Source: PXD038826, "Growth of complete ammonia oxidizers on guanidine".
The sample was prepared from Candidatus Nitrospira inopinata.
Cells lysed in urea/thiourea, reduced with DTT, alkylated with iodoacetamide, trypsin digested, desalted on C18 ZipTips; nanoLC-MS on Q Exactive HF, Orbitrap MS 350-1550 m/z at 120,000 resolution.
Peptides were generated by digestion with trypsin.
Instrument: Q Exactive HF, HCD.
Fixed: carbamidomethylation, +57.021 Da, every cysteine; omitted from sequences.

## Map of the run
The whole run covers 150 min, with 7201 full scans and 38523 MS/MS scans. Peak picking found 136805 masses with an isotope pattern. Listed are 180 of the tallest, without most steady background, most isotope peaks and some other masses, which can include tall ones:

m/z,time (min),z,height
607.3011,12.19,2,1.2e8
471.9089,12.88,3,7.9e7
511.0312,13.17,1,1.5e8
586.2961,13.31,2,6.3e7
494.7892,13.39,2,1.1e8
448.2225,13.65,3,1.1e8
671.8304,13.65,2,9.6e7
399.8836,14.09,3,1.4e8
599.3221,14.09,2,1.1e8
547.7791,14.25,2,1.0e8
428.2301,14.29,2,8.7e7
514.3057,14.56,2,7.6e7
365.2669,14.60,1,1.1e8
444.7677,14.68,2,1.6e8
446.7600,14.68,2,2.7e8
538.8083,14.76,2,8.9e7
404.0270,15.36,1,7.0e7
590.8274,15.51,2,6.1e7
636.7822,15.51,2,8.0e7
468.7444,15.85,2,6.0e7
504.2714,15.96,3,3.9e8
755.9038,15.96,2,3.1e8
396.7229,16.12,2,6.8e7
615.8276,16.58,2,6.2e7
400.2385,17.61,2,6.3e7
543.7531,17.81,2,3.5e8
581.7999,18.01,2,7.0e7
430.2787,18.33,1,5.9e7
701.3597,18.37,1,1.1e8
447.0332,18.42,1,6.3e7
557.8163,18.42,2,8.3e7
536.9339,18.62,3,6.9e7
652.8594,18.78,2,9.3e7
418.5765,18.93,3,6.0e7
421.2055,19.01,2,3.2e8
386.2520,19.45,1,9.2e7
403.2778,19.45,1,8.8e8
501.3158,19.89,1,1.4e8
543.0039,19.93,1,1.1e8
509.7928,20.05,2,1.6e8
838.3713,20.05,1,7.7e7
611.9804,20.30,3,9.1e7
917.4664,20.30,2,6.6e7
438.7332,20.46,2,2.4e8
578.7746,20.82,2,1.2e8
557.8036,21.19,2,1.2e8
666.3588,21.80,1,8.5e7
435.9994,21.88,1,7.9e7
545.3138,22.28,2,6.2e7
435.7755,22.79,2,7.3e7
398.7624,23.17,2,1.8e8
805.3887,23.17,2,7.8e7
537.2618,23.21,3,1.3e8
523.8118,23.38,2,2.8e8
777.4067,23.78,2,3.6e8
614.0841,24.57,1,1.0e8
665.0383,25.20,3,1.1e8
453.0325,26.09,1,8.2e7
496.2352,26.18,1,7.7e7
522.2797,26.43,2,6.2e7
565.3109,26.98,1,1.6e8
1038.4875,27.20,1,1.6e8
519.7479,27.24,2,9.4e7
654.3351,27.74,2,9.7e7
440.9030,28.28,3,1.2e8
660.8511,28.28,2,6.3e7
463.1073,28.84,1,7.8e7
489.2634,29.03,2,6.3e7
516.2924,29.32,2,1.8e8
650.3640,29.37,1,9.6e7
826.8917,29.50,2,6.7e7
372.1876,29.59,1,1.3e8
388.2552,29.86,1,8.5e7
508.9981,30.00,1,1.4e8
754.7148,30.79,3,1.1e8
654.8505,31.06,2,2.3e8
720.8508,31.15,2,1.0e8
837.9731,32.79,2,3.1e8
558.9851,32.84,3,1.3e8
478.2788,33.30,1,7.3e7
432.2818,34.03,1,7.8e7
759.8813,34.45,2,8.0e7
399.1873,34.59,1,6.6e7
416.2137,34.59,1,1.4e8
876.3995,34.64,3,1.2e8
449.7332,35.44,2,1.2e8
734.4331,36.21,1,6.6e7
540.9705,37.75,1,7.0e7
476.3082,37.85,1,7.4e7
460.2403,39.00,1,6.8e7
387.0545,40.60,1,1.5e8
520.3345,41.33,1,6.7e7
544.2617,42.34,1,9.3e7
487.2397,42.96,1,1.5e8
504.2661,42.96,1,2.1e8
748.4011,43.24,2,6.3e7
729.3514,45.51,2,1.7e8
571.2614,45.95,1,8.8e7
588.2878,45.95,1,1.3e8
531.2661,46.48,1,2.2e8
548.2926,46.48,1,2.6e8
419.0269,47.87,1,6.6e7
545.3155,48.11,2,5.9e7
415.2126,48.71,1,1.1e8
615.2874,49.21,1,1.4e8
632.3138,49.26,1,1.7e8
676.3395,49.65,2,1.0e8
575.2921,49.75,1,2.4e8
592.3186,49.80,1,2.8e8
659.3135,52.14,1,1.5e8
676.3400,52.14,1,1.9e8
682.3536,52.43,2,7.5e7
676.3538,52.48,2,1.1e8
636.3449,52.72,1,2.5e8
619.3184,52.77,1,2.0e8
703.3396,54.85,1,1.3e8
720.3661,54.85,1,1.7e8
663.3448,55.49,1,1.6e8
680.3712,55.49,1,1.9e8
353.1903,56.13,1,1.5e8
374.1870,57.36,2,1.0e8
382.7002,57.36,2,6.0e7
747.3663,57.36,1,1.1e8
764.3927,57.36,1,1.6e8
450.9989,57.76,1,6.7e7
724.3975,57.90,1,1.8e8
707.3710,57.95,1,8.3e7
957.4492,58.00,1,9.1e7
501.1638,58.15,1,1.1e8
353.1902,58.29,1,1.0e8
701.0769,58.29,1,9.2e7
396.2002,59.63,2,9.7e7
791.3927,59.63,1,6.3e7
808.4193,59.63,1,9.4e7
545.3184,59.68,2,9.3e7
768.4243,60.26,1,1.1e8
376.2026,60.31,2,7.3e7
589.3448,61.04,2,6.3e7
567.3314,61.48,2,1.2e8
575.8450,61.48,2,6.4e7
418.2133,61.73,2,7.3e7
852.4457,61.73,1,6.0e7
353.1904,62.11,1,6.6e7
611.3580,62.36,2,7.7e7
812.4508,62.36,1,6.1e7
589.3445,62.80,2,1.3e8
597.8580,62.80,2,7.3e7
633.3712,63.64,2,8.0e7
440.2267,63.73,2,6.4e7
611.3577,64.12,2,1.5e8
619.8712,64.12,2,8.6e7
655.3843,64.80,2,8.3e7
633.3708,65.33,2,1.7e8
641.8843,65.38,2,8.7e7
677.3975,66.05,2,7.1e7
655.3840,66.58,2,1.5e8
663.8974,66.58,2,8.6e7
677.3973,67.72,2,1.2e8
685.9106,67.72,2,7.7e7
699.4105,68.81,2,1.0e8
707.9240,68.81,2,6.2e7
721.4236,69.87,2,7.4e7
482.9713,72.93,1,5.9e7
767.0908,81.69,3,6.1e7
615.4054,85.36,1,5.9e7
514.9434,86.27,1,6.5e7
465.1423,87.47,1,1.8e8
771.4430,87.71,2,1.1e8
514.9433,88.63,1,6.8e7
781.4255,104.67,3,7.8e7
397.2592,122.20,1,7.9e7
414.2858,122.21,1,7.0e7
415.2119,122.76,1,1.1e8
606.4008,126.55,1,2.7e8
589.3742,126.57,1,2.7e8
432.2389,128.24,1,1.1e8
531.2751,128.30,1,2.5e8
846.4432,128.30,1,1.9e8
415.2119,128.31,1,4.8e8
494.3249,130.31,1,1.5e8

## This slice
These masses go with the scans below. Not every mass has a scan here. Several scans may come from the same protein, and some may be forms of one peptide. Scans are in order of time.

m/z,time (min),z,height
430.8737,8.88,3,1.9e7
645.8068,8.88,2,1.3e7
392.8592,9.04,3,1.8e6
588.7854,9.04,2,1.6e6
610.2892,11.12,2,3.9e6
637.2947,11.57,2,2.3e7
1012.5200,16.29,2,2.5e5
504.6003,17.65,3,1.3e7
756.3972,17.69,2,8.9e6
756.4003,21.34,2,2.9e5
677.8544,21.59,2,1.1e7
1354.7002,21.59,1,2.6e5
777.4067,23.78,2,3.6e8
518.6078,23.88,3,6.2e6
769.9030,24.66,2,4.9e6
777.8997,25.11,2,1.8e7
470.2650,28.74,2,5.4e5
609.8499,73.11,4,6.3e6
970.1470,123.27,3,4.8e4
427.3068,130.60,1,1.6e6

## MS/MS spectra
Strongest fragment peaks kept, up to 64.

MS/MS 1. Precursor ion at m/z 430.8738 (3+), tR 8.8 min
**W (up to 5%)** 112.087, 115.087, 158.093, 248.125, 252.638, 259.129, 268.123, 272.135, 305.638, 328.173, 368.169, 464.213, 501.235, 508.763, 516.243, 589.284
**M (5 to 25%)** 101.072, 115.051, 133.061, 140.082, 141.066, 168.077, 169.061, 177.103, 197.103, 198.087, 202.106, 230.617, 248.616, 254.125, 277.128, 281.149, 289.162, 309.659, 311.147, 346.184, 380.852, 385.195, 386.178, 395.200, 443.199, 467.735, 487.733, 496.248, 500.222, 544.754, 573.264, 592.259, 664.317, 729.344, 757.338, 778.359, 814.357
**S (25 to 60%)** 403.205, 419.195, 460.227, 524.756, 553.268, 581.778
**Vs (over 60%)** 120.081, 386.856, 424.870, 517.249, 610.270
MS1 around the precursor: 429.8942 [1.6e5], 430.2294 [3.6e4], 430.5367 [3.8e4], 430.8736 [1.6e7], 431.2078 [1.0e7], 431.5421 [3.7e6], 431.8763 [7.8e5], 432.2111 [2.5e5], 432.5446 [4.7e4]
Peak assignments: 424.870 -> p-H2O³⁺, 120.081 -> imm F, 517.249 -> y6, 610.270 -> b8-NH3, 403.205 -> y4, 460.227 -> y5, 581.778 -> y14²⁺, 524.756 -> y12²⁺, 553.268 -> y13²⁺, 346.184 -> y3, 169.061 -> b2-NH3, 496.248 -> y11²⁺, 115.051 -> y1-H2O, 202.106 -> y4²⁺, 573.264 -> y14-NH3²⁺, 500.222 -> y6-NH3, 230.617 -> y5²⁺, 544.754 -> y13-NH3²⁺, 101.072 -> a1, 168.077 -> b2-H2O, 757.338 -> b9-NH3, 277.128 -> b7-NH3²⁺, 443.199 -> y5-NH3, 385.195 -> y4-H2O, 133.061 -> y1, 386.178 -> y4-NH3, 664.317 -> y7, 467.735 -> y10²⁺, 778.359 -> y9, 289.162 -> y2, 487.733 -> y11-NH3²⁺, 248.616 -> b6-NH3²⁺, 814.357 -> b10-NH3, 305.638 -> b8-NH3²⁺, 516.243 -> y12-NH3²⁺, 464.213 -> b12-H2O²⁺, 158.093 -> a2, 272.135 -> y2-NH3, 328.173 -> y3-H2O, 112.087 -> imm R-NH3, 248.125 -> b6-H2O²⁺, 259.129 -> y6²⁺
Sequence: QGGGGRGGFGGGGRN [0.99]

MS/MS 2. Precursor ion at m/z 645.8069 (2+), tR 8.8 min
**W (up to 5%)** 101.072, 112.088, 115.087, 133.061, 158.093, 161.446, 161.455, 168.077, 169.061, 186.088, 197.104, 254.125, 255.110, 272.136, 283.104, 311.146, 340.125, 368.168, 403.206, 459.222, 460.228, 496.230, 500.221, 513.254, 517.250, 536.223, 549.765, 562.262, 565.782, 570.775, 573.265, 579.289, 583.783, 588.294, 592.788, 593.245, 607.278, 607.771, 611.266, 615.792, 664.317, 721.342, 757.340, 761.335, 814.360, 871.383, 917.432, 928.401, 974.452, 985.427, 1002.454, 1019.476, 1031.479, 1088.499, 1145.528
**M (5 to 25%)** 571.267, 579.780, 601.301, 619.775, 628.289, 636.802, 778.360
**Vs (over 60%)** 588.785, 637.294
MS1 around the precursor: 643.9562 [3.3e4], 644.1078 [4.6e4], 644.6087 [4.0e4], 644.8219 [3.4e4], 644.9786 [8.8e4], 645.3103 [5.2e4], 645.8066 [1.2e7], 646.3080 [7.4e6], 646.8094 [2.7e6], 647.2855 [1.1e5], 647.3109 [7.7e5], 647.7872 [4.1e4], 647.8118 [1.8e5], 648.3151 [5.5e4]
The same neutral mass as scan 1, at another charge and at about the same time. Recurring here: scan 1's y1, y4, y5, y6, y7 and y9.
Peak assignments: 637.294 -> p-NH3²⁺, 636.802 -> p-H2O²⁺, 579.780 -> b14²⁺, 778.360 -> y9, 571.267 -> b14-NH3²⁺, 517.250 -> y6, 664.317 -> y7, 133.061 -> y1, 272.136 -> y2-NH3, 101.072 -> a1, 513.254 -> b6, 871.383 -> b11-NH3, 721.342 -> y8, 570.775 -> b14-H2O²⁺, 1002.454 -> b13, 186.088 -> b2, 761.335 -> y9-NH3, 1145.528 -> y14-NH3, 112.088 -> imm R-NH3, 1088.499 -> y13-NH3, 757.340 -> b9-NH3, 814.360 -> b10-NH3, 283.104 -> b4-NH3, 460.228 -> y5, 168.077 -> b2-H2O, 1031.479 -> y12-NH3, 974.452 -> y11-NH3, 158.093 -> a2, 403.206 -> y4, 928.401 -> b12-NH3, 985.427 -> b13-NH3, 340.125 -> b5-NH3, 459.222 -> y10-NH3²⁺, 917.432 -> y10-NH3, 573.265 -> y14-NH3²⁺, 500.221 -> y6-NH3, 169.061 -> b2-NH3, 496.230 -> b6-NH3
Sequence: QGGGGRGGFGGGGRN [0.99]

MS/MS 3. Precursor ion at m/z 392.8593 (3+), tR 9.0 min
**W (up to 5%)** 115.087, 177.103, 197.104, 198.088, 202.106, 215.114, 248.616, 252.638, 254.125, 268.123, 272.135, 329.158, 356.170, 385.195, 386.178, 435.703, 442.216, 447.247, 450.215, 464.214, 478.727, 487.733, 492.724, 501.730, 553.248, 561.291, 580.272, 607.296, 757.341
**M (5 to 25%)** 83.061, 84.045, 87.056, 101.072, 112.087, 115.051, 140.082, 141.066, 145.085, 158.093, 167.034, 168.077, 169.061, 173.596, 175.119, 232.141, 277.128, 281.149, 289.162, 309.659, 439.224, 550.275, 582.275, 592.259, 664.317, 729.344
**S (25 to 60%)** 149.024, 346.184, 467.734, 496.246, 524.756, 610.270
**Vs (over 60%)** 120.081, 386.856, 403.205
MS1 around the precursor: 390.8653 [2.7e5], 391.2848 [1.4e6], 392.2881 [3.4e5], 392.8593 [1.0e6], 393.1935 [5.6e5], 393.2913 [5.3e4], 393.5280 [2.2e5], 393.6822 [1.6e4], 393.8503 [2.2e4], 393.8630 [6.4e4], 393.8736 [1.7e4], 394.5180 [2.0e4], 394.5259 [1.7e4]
Compared with scan 2, the neutral mass is about 114.04 Da lighter. Shifted by that mass: scan 2's y4 to 289.162 (y3 here), y5 to 346.184 (y4 here), y6 to 403.205 (y5 here), y7 to 550.275 (y6 here), y8 to 607.296 (y7 here).
Peak assignments: 386.856 -> p-H2O³⁺, 120.081 -> imm F, 403.205 -> y5, 496.246 -> y12²⁺, 524.756 -> y13²⁺, 610.270 -> b8-NH3, 346.184 -> y4, 467.734 -> y11²⁺, 84.045 -> imm Q-NH3, 289.162 -> y3, 169.061 -> b2-NH3, 115.051 -> int GG, 173.596 -> y4²⁺, 439.224 -> y10²⁺, 158.093 -> a2, 664.317 -> y8, 175.119 -> y1, 101.072 -> a1, 168.077 -> b2-H2O, 87.056 -> int GG-CO, 112.087 -> imm R-NH3, 232.141 -> y2, 550.275 -> y6, 145.085 -> y3²⁺, 277.128 -> b7-NH3²⁺, 386.178 -> y5-NH3, 501.730 -> b13²⁺, 215.114 -> a3, 553.248 -> b7-NH3, 464.214 -> b12-H2O²⁺, 435.703 -> b11-H2O²⁺, 248.616 -> b6-NH3²⁺, 202.106 -> y5²⁺, 272.135 -> y3-NH3, 607.296 -> y7, 329.158 -> y4-NH3, 492.724 -> b13-H2O²⁺, 757.341 -> b9-NH3, 487.733 -> y12-NH3²⁺
Sequence: QGGGGRGGFGGGGR [0.99]

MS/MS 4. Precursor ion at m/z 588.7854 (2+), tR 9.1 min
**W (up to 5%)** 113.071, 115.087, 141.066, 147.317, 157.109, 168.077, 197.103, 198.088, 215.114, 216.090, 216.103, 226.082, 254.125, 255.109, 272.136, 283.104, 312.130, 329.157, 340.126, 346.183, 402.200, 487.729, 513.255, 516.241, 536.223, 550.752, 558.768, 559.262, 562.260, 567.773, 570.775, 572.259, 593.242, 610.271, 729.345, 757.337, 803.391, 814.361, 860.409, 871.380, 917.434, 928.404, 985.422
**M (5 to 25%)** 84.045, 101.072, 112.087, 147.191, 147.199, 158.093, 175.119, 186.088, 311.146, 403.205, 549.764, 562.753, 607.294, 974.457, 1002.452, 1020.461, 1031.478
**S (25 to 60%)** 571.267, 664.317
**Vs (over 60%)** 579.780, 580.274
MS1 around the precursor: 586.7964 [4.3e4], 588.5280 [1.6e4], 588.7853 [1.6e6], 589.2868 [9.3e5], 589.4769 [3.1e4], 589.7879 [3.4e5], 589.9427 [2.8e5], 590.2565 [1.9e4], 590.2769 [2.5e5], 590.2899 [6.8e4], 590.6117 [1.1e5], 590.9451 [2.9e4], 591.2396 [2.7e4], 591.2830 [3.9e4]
Same neutral mass as scan 3, at another charge and at about the same time. The peaks in common include that scan's y1, y4, y5, y7 and y8.
Peak assignments: 580.274 -> p-NH3²⁺, 579.780 -> p-H2O²⁺, 664.317 -> y8, 175.119 -> y1, 403.205 -> y5, 158.093 -> a2, 101.072 -> a1, 974.457 -> y12-NH3, 112.087 -> imm R-NH3, 1031.478 -> y13-NH3, 607.294 -> y7, 1002.452 -> b13, 84.045 -> imm Q-NH3, 186.088 -> b2, 513.255 -> b6, 860.409 -> y10-NH3, 346.183 -> y4, 871.380 -> b11-NH3, 215.114 -> a3, 283.104 -> b4-NH3, 340.126 -> b5-NH3, 917.434 -> y11-NH3, 329.157 -> y4-NH3, 402.200 -> y9-NH3²⁺, 803.391 -> y9-NH3, 985.422 -> b13-NH3, 928.404 -> b12-NH3, 814.361 -> b10-NH3, 757.337 -> b9-NH3, 272.136 -> y3-NH3, 168.077 -> b2-H2O, 157.109 -> y1-H2O, 516.241 -> y13-NH3²⁺, 226.082 -> b3-NH3, 487.729 -> y12-NH3²⁺, 610.271 -> b8-NH3
Sequence: QGGGGRGGFGGGGR [0.90]

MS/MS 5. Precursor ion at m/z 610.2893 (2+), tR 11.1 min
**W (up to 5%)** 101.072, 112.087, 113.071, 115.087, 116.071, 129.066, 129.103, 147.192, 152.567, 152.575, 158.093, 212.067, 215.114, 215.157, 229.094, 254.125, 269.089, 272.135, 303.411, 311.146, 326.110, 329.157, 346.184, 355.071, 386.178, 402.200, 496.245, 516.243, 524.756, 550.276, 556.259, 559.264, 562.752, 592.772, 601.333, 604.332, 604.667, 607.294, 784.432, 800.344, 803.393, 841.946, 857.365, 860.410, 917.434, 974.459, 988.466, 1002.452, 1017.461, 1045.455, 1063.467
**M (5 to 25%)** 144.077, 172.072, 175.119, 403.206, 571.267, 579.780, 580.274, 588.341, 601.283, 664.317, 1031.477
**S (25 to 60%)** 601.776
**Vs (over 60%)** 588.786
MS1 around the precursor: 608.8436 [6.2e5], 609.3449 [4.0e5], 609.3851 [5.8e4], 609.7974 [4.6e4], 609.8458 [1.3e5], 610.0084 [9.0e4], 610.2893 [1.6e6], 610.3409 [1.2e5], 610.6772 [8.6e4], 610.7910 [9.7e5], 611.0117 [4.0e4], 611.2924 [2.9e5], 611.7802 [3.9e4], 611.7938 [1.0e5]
Compared with scan 4, the neutral mass is about 43.01 Da heavier. The peaks in common include scan 4's y1, y4, y5, y7 and y8. Shifted by that mass: that scan's b2 to 229.094, b6 to 556.259, b13 to 1045.455.
Peak assignments: 601.776 -> p-NH3²⁺, 1031.477 -> y13-NH3, 664.317 -> y8, 172.072 -> b1, 175.119 -> y1, 601.283 -> p-H2O²⁺, 144.077 -> a1, 403.206 -> y5, 158.093 -> y1-NH3, 112.087 -> imm R-NH3, 101.072 -> imm Q, 269.089 -> b3-NH3, 607.294 -> y7, 326.110 -> b4-NH3, 917.434 -> y11-NH3, 974.459 -> y12-NH3, 524.756 -> y13²⁺, 212.067 -> b2-NH3, 550.276 -> y6, 1045.455 -> b13, 229.094 -> b2, 860.410 -> y10-NH3, 272.135 -> y3-NH3, 215.114 -> y2-NH3, 803.393 -> y9-NH3, 556.259 -> b6, 386.178 -> y5-NH3, 346.184 -> y4, 516.243 -> y13-NH3²⁺, 329.157 -> y4-NH3, 402.200 -> y9-NH3²⁺, 857.365 -> b10-NH3, 800.344 -> b9-NH3, 1017.461 -> a13, 496.245 -> y12²⁺
Sequence: (+43.01)-QGGGGRGGFGGGGR [0.75]

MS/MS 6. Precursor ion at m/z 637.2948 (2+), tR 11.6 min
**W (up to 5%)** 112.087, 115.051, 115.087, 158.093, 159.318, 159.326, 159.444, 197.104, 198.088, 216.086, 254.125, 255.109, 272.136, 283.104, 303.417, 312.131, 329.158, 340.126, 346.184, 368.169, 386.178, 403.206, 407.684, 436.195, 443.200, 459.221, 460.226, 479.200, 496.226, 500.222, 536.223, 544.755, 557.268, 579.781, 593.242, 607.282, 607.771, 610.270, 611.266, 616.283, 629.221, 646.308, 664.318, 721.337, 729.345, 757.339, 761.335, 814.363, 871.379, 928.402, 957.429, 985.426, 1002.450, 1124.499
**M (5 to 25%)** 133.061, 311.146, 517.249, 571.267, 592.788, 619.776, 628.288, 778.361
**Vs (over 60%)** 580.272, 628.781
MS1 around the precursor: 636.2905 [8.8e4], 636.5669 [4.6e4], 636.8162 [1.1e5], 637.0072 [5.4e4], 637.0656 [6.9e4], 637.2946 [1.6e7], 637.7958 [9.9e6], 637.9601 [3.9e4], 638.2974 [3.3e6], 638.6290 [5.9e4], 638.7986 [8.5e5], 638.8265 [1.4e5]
Compared with scan 2, this peptide measures about 17.02 Da lighter. The peaks in common include that scan's y1, y4, y5, y6, y7, y8 and y9. Shifted by that mass, divided by the ion's charge: that scan's b6 to 496.226, b13 to 985.426, b14²⁺ to 571.267.
Peak assignments: 628.781 -> p-NH3²⁺, 571.267 -> b14²⁺, 778.361 -> y9, 628.288 -> p-H2O²⁺, 517.249 -> y6, 133.061 -> y1, 664.318 -> y7, 496.226 -> b6, 757.339 -> b9, 871.379 -> b11, 814.363 -> b10, 985.426 -> b13, 928.402 -> b12, 721.337 -> y8, 272.136 -> y2-NH3, 340.126 -> b5, 403.206 -> y4, 1124.499 -> b14-NH3, 283.104 -> b4, 593.242 -> b8-NH3, 761.335 -> y9-NH3, 729.345 -> a9, 460.226 -> y5, 500.222 -> y6-NH3, 255.109 -> a4, 112.087 -> imm R-NH3, 610.270 -> b8, 536.223 -> b7-NH3, 479.200 -> b6-NH3, 312.131 -> a5, 436.195 -> b11²⁺, 459.221 -> y10-NH3²⁺, 115.051 -> y1-H2O, 346.184 -> y3, 957.429 -> a13, 544.755 -> y13-NH3²⁺, 329.158 -> y3-NH3, 443.200 -> y5-NH3, 386.178 -> y4-NH3, 198.088 -> a3, 407.684 -> b10²⁺
Sequence: (-17.03)-QGGGGRGGFGGGGRN [0.99]

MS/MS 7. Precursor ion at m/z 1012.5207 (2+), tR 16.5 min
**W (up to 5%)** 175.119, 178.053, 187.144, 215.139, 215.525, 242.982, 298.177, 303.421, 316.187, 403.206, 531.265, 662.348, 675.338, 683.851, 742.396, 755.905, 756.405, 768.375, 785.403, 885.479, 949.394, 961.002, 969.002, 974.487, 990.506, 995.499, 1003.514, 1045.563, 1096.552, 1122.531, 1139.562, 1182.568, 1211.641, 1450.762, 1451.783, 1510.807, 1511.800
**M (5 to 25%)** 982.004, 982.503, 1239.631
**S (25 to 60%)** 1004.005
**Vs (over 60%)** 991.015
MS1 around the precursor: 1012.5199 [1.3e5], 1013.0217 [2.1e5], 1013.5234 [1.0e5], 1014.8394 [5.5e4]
Peak assignments: 1004.005 -> p-NH3²⁺, 1239.631 -> b11, 885.479 -> b8, 785.403 -> y8, 531.265 -> y6, 403.206 -> y5, 175.119 -> y1, 768.375 -> y8-NH3, 1139.562 -> y11, 683.851 -> y13²⁺, 1122.531 -> y11-NH3, 1211.641 -> a11, 675.338 -> y13-NH3²⁺, 316.187 -> b3, 215.139 -> b2, 298.177 -> b3-H2O, 1003.514 -> p-H2O²⁺, 187.144 -> a2
Sequence: TLTVNEARPQEPR(+0.98)QGGGGR [0.35]

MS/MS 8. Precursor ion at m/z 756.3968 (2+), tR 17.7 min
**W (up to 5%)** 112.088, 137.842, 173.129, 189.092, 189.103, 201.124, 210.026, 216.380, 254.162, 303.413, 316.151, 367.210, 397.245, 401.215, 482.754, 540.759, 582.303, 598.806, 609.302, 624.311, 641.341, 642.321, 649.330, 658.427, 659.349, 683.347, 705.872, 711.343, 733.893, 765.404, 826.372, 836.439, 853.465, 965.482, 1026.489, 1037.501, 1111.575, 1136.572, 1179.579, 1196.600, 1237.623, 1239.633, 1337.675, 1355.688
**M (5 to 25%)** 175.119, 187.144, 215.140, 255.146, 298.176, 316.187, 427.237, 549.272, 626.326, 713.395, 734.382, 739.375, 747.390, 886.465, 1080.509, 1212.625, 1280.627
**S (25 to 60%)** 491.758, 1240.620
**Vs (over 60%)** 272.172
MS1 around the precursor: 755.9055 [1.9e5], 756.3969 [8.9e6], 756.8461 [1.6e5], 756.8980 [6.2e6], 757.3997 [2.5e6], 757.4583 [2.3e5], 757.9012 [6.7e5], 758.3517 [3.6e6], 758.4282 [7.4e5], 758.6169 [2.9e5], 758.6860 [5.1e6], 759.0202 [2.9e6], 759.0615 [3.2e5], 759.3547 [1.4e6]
Peak assignments: 272.172 -> y2, 1240.620 -> b11, 491.758 -> y8²⁺, 1212.625 -> a11, 187.144 -> a2, 626.326 -> y5, 427.237 -> y7²⁺, 175.119 -> y1, 1080.509 -> y9-NH3, 747.390 -> p-H2O²⁺, 215.140 -> b2, 886.465 -> b8, 255.146 -> y2-NH3, 1280.627 -> y11-NH3, 316.187 -> b3, 298.176 -> b3-H2O, 549.272 -> y9²⁺, 1179.579 -> y10-NH3, 836.439 -> y7-NH3, 1196.600 -> y10, 173.129 -> int TV-CO, 965.482 -> y8-NH3, 765.404 -> y6-NH3, 1111.575 -> b10, 649.330 -> y11²⁺, 112.088 -> imm R-NH3, 705.872 -> y12²⁺, 254.162 -> y2-H2O, 540.759 -> y9-NH3²⁺, 397.245 -> b4-H2O, 609.302 -> y5-NH3, 598.806 -> y10²⁺, 1337.675 -> b12, 316.151 -> int TVN(+0.98), 201.124 -> int TV, 482.754 -> y8-H2O²⁺, 853.465 -> y7, 401.215 -> y3
Sequence: TLTVN(+0.98)EARPQEPR [0.99]

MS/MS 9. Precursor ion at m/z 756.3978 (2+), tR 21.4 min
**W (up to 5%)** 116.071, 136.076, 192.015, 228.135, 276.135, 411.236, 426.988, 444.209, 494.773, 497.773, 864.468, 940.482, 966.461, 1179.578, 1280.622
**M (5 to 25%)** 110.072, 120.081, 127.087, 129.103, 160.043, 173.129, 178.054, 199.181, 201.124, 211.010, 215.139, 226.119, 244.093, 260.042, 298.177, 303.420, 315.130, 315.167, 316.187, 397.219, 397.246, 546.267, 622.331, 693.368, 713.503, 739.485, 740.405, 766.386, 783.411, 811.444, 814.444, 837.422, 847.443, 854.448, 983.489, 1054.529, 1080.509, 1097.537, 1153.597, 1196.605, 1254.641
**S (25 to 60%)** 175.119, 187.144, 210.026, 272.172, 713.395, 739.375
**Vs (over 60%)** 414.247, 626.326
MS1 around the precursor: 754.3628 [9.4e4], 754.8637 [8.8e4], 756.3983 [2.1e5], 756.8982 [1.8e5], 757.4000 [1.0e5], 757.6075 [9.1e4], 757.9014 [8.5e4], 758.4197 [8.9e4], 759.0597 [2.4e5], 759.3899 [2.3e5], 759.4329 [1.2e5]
Same precursor as scan 8, but 4 min later. A modification may sit on another residue here, which would move the fragments between the two sites. Shared peaks include scan 8's b2, b3, y1, y2, y5 and y10.
Peak assignments: 626.326 -> y5, 272.172 -> y2, 187.144 -> a2, 175.119 -> y1, 298.177 -> b3-H2O, 215.139 -> b2, 1097.537 -> y9, 1080.509 -> y9-NH3, 316.187 -> b3, 854.448 -> y7, 783.411 -> y6, 983.489 -> y8, 397.246 -> b4-H2O, 837.422 -> y7-NH3, 315.130 -> int NEA, 315.167 -> int TVN, 1196.605 -> y10, 766.386 -> y6-NH3, 1179.578 -> y10-NH3, 966.461 -> y8-NH3, 1280.622 -> y11-NH3, 444.209 -> int TVNE
Sequence: TLTVNEAR(+0.98)PQEPR [0.90]

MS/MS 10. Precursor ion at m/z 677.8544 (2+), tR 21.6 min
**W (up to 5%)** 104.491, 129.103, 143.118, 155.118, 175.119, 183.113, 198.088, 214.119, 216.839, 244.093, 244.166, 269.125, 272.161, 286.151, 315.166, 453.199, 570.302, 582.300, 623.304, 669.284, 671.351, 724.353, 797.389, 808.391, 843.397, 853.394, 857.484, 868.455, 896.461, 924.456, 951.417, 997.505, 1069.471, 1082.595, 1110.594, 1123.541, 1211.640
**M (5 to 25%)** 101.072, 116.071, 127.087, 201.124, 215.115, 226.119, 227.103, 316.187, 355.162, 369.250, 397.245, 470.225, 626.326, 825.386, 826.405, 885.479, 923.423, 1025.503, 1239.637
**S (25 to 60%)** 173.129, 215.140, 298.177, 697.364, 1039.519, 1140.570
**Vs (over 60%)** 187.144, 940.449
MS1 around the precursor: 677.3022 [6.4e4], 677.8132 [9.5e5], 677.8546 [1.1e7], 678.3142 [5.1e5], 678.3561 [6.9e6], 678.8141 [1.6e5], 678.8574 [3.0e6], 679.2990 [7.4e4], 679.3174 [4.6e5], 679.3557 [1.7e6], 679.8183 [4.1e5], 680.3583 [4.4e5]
Against scan 8, the neutral mass is about 157.08 Da lighter. The peaks in common include scan 8's b2 and b3. Moved by the same mass: that scan's y10 to 1039.519 (y9 here).
Peak assignments: 187.144 -> a2, 940.449 -> y8, 1140.570 -> y10, 215.140 -> b2, 697.364 -> y6, 298.177 -> b3-H2O, 1039.519 -> y9, 173.129 -> int TV-CO, 116.071 -> y1, 826.405 -> y7, 316.187 -> b3, 227.103 -> y2-H2O, 355.162 -> y3-H2O, 885.479 -> b8, 470.225 -> y4, 226.119 -> int PQ, 201.124 -> int TV, 626.326 -> y5, 397.245 -> b4-H2O, 923.423 -> y8-NH3, 101.072 -> imm Q, 1239.637 -> b11, 244.093 -> int NE, 315.166 -> int TVN, 183.113 -> int TV-H2O, 1123.541 -> y10-NH3, 1211.640 -> a11, 1110.594 -> b10, 868.455 -> b8-NH3, 808.391 -> y7-H2O, 1082.595 -> a10, 857.484 -> a8, 214.119 -> int VN, 453.199 -> y4-NH3
Sequence: TLTVNEARPQEP [0.99]

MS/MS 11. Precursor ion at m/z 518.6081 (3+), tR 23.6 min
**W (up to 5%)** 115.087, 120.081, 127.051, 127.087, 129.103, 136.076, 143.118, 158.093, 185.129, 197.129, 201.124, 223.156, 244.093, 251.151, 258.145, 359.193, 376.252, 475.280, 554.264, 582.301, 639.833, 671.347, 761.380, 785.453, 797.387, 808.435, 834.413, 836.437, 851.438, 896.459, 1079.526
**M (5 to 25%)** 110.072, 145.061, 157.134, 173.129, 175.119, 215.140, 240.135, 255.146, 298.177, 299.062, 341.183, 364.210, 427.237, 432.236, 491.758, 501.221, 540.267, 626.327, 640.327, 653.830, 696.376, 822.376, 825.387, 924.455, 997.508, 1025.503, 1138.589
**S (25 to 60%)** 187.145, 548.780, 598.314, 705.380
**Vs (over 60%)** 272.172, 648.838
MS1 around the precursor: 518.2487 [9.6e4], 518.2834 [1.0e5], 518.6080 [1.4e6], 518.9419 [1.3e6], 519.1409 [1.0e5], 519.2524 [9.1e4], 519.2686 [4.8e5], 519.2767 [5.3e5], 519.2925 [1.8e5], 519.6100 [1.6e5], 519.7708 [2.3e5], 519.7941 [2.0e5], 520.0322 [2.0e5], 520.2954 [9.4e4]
Relative to scan 9, this peptide measures about 42.02 Da heavier. The peaks in common include that scan's y1, y2 and y5.
Peak assignments: 648.838 -> y11²⁺, 272.172 -> y2, 548.780 -> y9²⁺, 187.145 -> int LT-CO, 598.314 -> y10²⁺, 705.380 -> y12²⁺, 427.237 -> y7²⁺, 240.135 -> b2-H2O, 175.119 -> y1, 626.327 -> y5, 145.061 -> b1, 173.129 -> int TV-CO, 341.183 -> b3-H2O, 215.140 -> int LT, 255.146 -> y2-NH3, 491.758 -> y8²⁺, 640.327 -> y11-NH3²⁺, 696.376 -> y12-H2O²⁺, 540.267 -> y9-NH3²⁺, 1079.526 -> y9-NH3, 201.124 -> int TV, 836.437 -> y7-NH3, 359.193 -> b3, 639.833 -> y11-H2O²⁺, 258.145 -> b2, 158.093 -> y1-NH3, 244.093 -> int NE, 197.129 -> int LT-H2O
Sequence: (+43.01)-TLTVNEARPQEPR [0.90]

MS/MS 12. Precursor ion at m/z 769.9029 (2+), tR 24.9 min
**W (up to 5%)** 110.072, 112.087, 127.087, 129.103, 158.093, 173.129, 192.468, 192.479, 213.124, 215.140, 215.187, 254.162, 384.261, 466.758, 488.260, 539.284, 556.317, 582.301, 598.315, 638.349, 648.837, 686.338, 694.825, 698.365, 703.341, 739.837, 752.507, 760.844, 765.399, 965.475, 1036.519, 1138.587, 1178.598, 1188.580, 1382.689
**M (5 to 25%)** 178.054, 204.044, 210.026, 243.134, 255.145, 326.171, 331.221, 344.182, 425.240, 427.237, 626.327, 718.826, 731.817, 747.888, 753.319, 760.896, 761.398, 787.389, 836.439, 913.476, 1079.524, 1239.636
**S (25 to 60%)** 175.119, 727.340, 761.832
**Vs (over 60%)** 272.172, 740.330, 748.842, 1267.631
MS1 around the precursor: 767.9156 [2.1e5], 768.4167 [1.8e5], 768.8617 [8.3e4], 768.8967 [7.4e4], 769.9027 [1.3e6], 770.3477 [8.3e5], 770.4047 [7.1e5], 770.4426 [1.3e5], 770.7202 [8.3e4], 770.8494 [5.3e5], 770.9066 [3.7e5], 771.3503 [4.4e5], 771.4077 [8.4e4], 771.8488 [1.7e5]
Relative to scan 11, this peptide measures about 15.01 Da lighter. Shared peaks include that scan's y1, y2, y5, y7²⁺, y10²⁺ and y11²⁺. Shifted by that mass: scan 11's b2 to 243.134, b3 to 344.182.
Peak assignments: 272.172 -> y2, 1267.631 -> b11, 175.119 -> y1, 1239.636 -> a11, 626.327 -> y5, 427.237 -> y7²⁺, 326.171 -> b3-H2O, 1079.524 -> y9-NH3, 425.240 -> b4-H2O, 913.476 -> b8, 344.182 -> b3, 761.398 -> p-H2O²⁺ M+1, 836.439 -> y7-NH3, 255.145 -> y2-NH3, 243.134 -> b2, 760.896 -> p-H2O²⁺, 215.140 -> a2, 112.087 -> imm R-NH3, 1178.598 -> y10-NH3, 965.475 -> y8-NH3, 1138.587 -> b10, 765.399 -> y6-NH3, 254.162 -> y2-H2O, 686.338 -> b6, 598.315 -> y10²⁺, 648.837 -> y11²⁺, 158.093 -> y1-NH3, 539.284 -> b5-H2O
Sequence: (+27.99)-TLTVNEARPQEPR [0.80]; T(+27.99)LTVNEARPQEPR [0.05]
Same sequence; the site is what is uncertain.

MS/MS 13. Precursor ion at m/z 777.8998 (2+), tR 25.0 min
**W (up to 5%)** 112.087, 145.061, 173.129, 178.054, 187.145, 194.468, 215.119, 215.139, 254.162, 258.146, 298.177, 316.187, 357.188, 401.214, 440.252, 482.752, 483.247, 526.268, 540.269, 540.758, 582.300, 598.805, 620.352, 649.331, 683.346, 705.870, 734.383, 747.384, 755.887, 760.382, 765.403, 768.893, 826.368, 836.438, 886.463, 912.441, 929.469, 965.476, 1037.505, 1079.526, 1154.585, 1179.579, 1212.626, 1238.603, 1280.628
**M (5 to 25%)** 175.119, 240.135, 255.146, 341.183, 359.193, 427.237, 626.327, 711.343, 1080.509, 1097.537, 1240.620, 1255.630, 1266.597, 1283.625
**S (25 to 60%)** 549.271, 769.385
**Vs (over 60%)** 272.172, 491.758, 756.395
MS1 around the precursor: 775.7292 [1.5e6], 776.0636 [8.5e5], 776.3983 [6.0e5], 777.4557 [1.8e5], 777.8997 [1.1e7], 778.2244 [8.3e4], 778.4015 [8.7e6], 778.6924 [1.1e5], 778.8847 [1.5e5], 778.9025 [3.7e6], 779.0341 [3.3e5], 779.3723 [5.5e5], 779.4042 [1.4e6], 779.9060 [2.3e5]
Peak assignments: no ion series assigned
Sequence: unknown

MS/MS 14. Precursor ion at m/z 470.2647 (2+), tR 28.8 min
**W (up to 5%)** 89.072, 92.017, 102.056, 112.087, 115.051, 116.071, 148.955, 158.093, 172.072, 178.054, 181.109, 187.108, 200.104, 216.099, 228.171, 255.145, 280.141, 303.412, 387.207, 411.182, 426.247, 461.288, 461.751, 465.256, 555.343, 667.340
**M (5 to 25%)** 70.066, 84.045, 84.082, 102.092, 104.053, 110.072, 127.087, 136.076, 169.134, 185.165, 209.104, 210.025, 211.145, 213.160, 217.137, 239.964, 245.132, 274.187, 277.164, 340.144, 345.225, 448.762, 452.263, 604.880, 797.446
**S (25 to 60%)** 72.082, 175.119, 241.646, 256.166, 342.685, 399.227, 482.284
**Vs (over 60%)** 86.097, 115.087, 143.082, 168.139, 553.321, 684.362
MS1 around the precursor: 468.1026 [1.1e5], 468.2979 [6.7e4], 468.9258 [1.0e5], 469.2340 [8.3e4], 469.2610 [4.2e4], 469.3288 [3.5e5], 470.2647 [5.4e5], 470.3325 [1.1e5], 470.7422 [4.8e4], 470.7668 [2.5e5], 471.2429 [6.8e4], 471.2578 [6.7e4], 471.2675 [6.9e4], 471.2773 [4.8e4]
Peak assignments: 143.082 -> b1, 86.097 -> imm L/I, 684.362 -> y6, 115.087 -> a1, 553.321 -> y5, 256.166 -> b2, 482.284 -> y4, 72.082 -> imm V, 175.119 -> y1, 342.685 -> y6²⁺, 241.646 -> y4²⁺, 399.227 -> y7²⁺, 797.446 -> y7, 345.225 -> y3, 277.164 -> y5²⁺, 110.072 -> imm H, 104.053 -> imm M, 217.137 -> int LM-CO, 209.104 -> int AH, 245.132 -> int LM, 274.187 -> y2, 340.144 -> int MAH, 387.207 -> b3, 411.182 -> int MAHA, 461.751 -> p-NH3²⁺, 280.141 -> int AHA, 158.093 -> y1-NH3, 228.171 -> a2, 112.087 -> imm R-NH3, 667.340 -> y6-NH3, 465.256 -> y4-NH3, 181.109 -> int AH-CO
Sequence: (+43.01)-VLMAHAVR [0.90]

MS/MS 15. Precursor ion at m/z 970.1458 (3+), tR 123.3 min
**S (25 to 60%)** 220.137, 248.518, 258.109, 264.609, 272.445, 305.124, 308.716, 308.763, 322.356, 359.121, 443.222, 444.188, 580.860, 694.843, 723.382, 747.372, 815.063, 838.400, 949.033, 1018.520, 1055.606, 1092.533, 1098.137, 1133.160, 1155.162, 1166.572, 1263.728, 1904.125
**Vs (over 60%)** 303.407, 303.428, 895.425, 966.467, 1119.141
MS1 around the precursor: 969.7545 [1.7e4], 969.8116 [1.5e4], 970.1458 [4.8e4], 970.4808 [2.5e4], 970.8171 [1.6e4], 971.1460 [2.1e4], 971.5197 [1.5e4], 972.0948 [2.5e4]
Peak assignments: no ion series assigned
Sequence: no reliable match

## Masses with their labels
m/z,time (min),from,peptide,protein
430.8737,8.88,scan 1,QGGGGRGGFGGGGRN,rbpA
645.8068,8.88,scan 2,QGGGGRGGFGGGGRN,rbpA
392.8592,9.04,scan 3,QGGGGRGGFGGGGR,rbpA
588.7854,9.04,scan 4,QGGGGRGGFGGGGR,rbpA
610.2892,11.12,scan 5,(+43.01)-QGGGGRGGFGGGGR (uncertain),"rbpA, if the peptide is right"
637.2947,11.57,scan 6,(-17.03)-QGGGGRGGFGGGGRN,rbpA
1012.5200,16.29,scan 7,TLTVNEARPQEPR(+0.98)QGGGGR (only a guess),"rbpA, if the peptide is right"
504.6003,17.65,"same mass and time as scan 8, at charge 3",TLTVN(+0.98)EARPQEPR,rbpA
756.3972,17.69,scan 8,TLTVN(+0.98)EARPQEPR,rbpA
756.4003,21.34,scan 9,TLTVNEAR(+0.98)PQEPR,rbpA
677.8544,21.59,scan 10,TLTVNEARPQEP,rbpA
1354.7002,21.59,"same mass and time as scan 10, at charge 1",TLTVNEARPQEP,rbpA
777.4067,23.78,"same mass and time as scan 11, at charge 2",(+43.01)-TLTVNEARPQEPR,rbpA
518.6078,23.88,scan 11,(+43.01)-TLTVNEARPQEPR,rbpA
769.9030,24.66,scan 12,(+27.99)-TLTVNEARPQEPR (site uncertain),rbpA
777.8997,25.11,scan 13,no label,-
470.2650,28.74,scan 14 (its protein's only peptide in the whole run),(+43.01)-VLMAHAVR,nadB (rests on one peptide)
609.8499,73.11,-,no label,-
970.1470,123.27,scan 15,no label,-
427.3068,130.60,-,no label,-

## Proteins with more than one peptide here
- Scans 1, 2, 3, 4, 6, 8, 9, 10, 11 and 12: 4 peptides of Putative RNA-binding protein RbpA (rbpA, A0A0S4KYE4, Candidatus Nitrospira). These scans cover residues 73-100 of its 100 residues. Scans 5 and 7 may belong here too.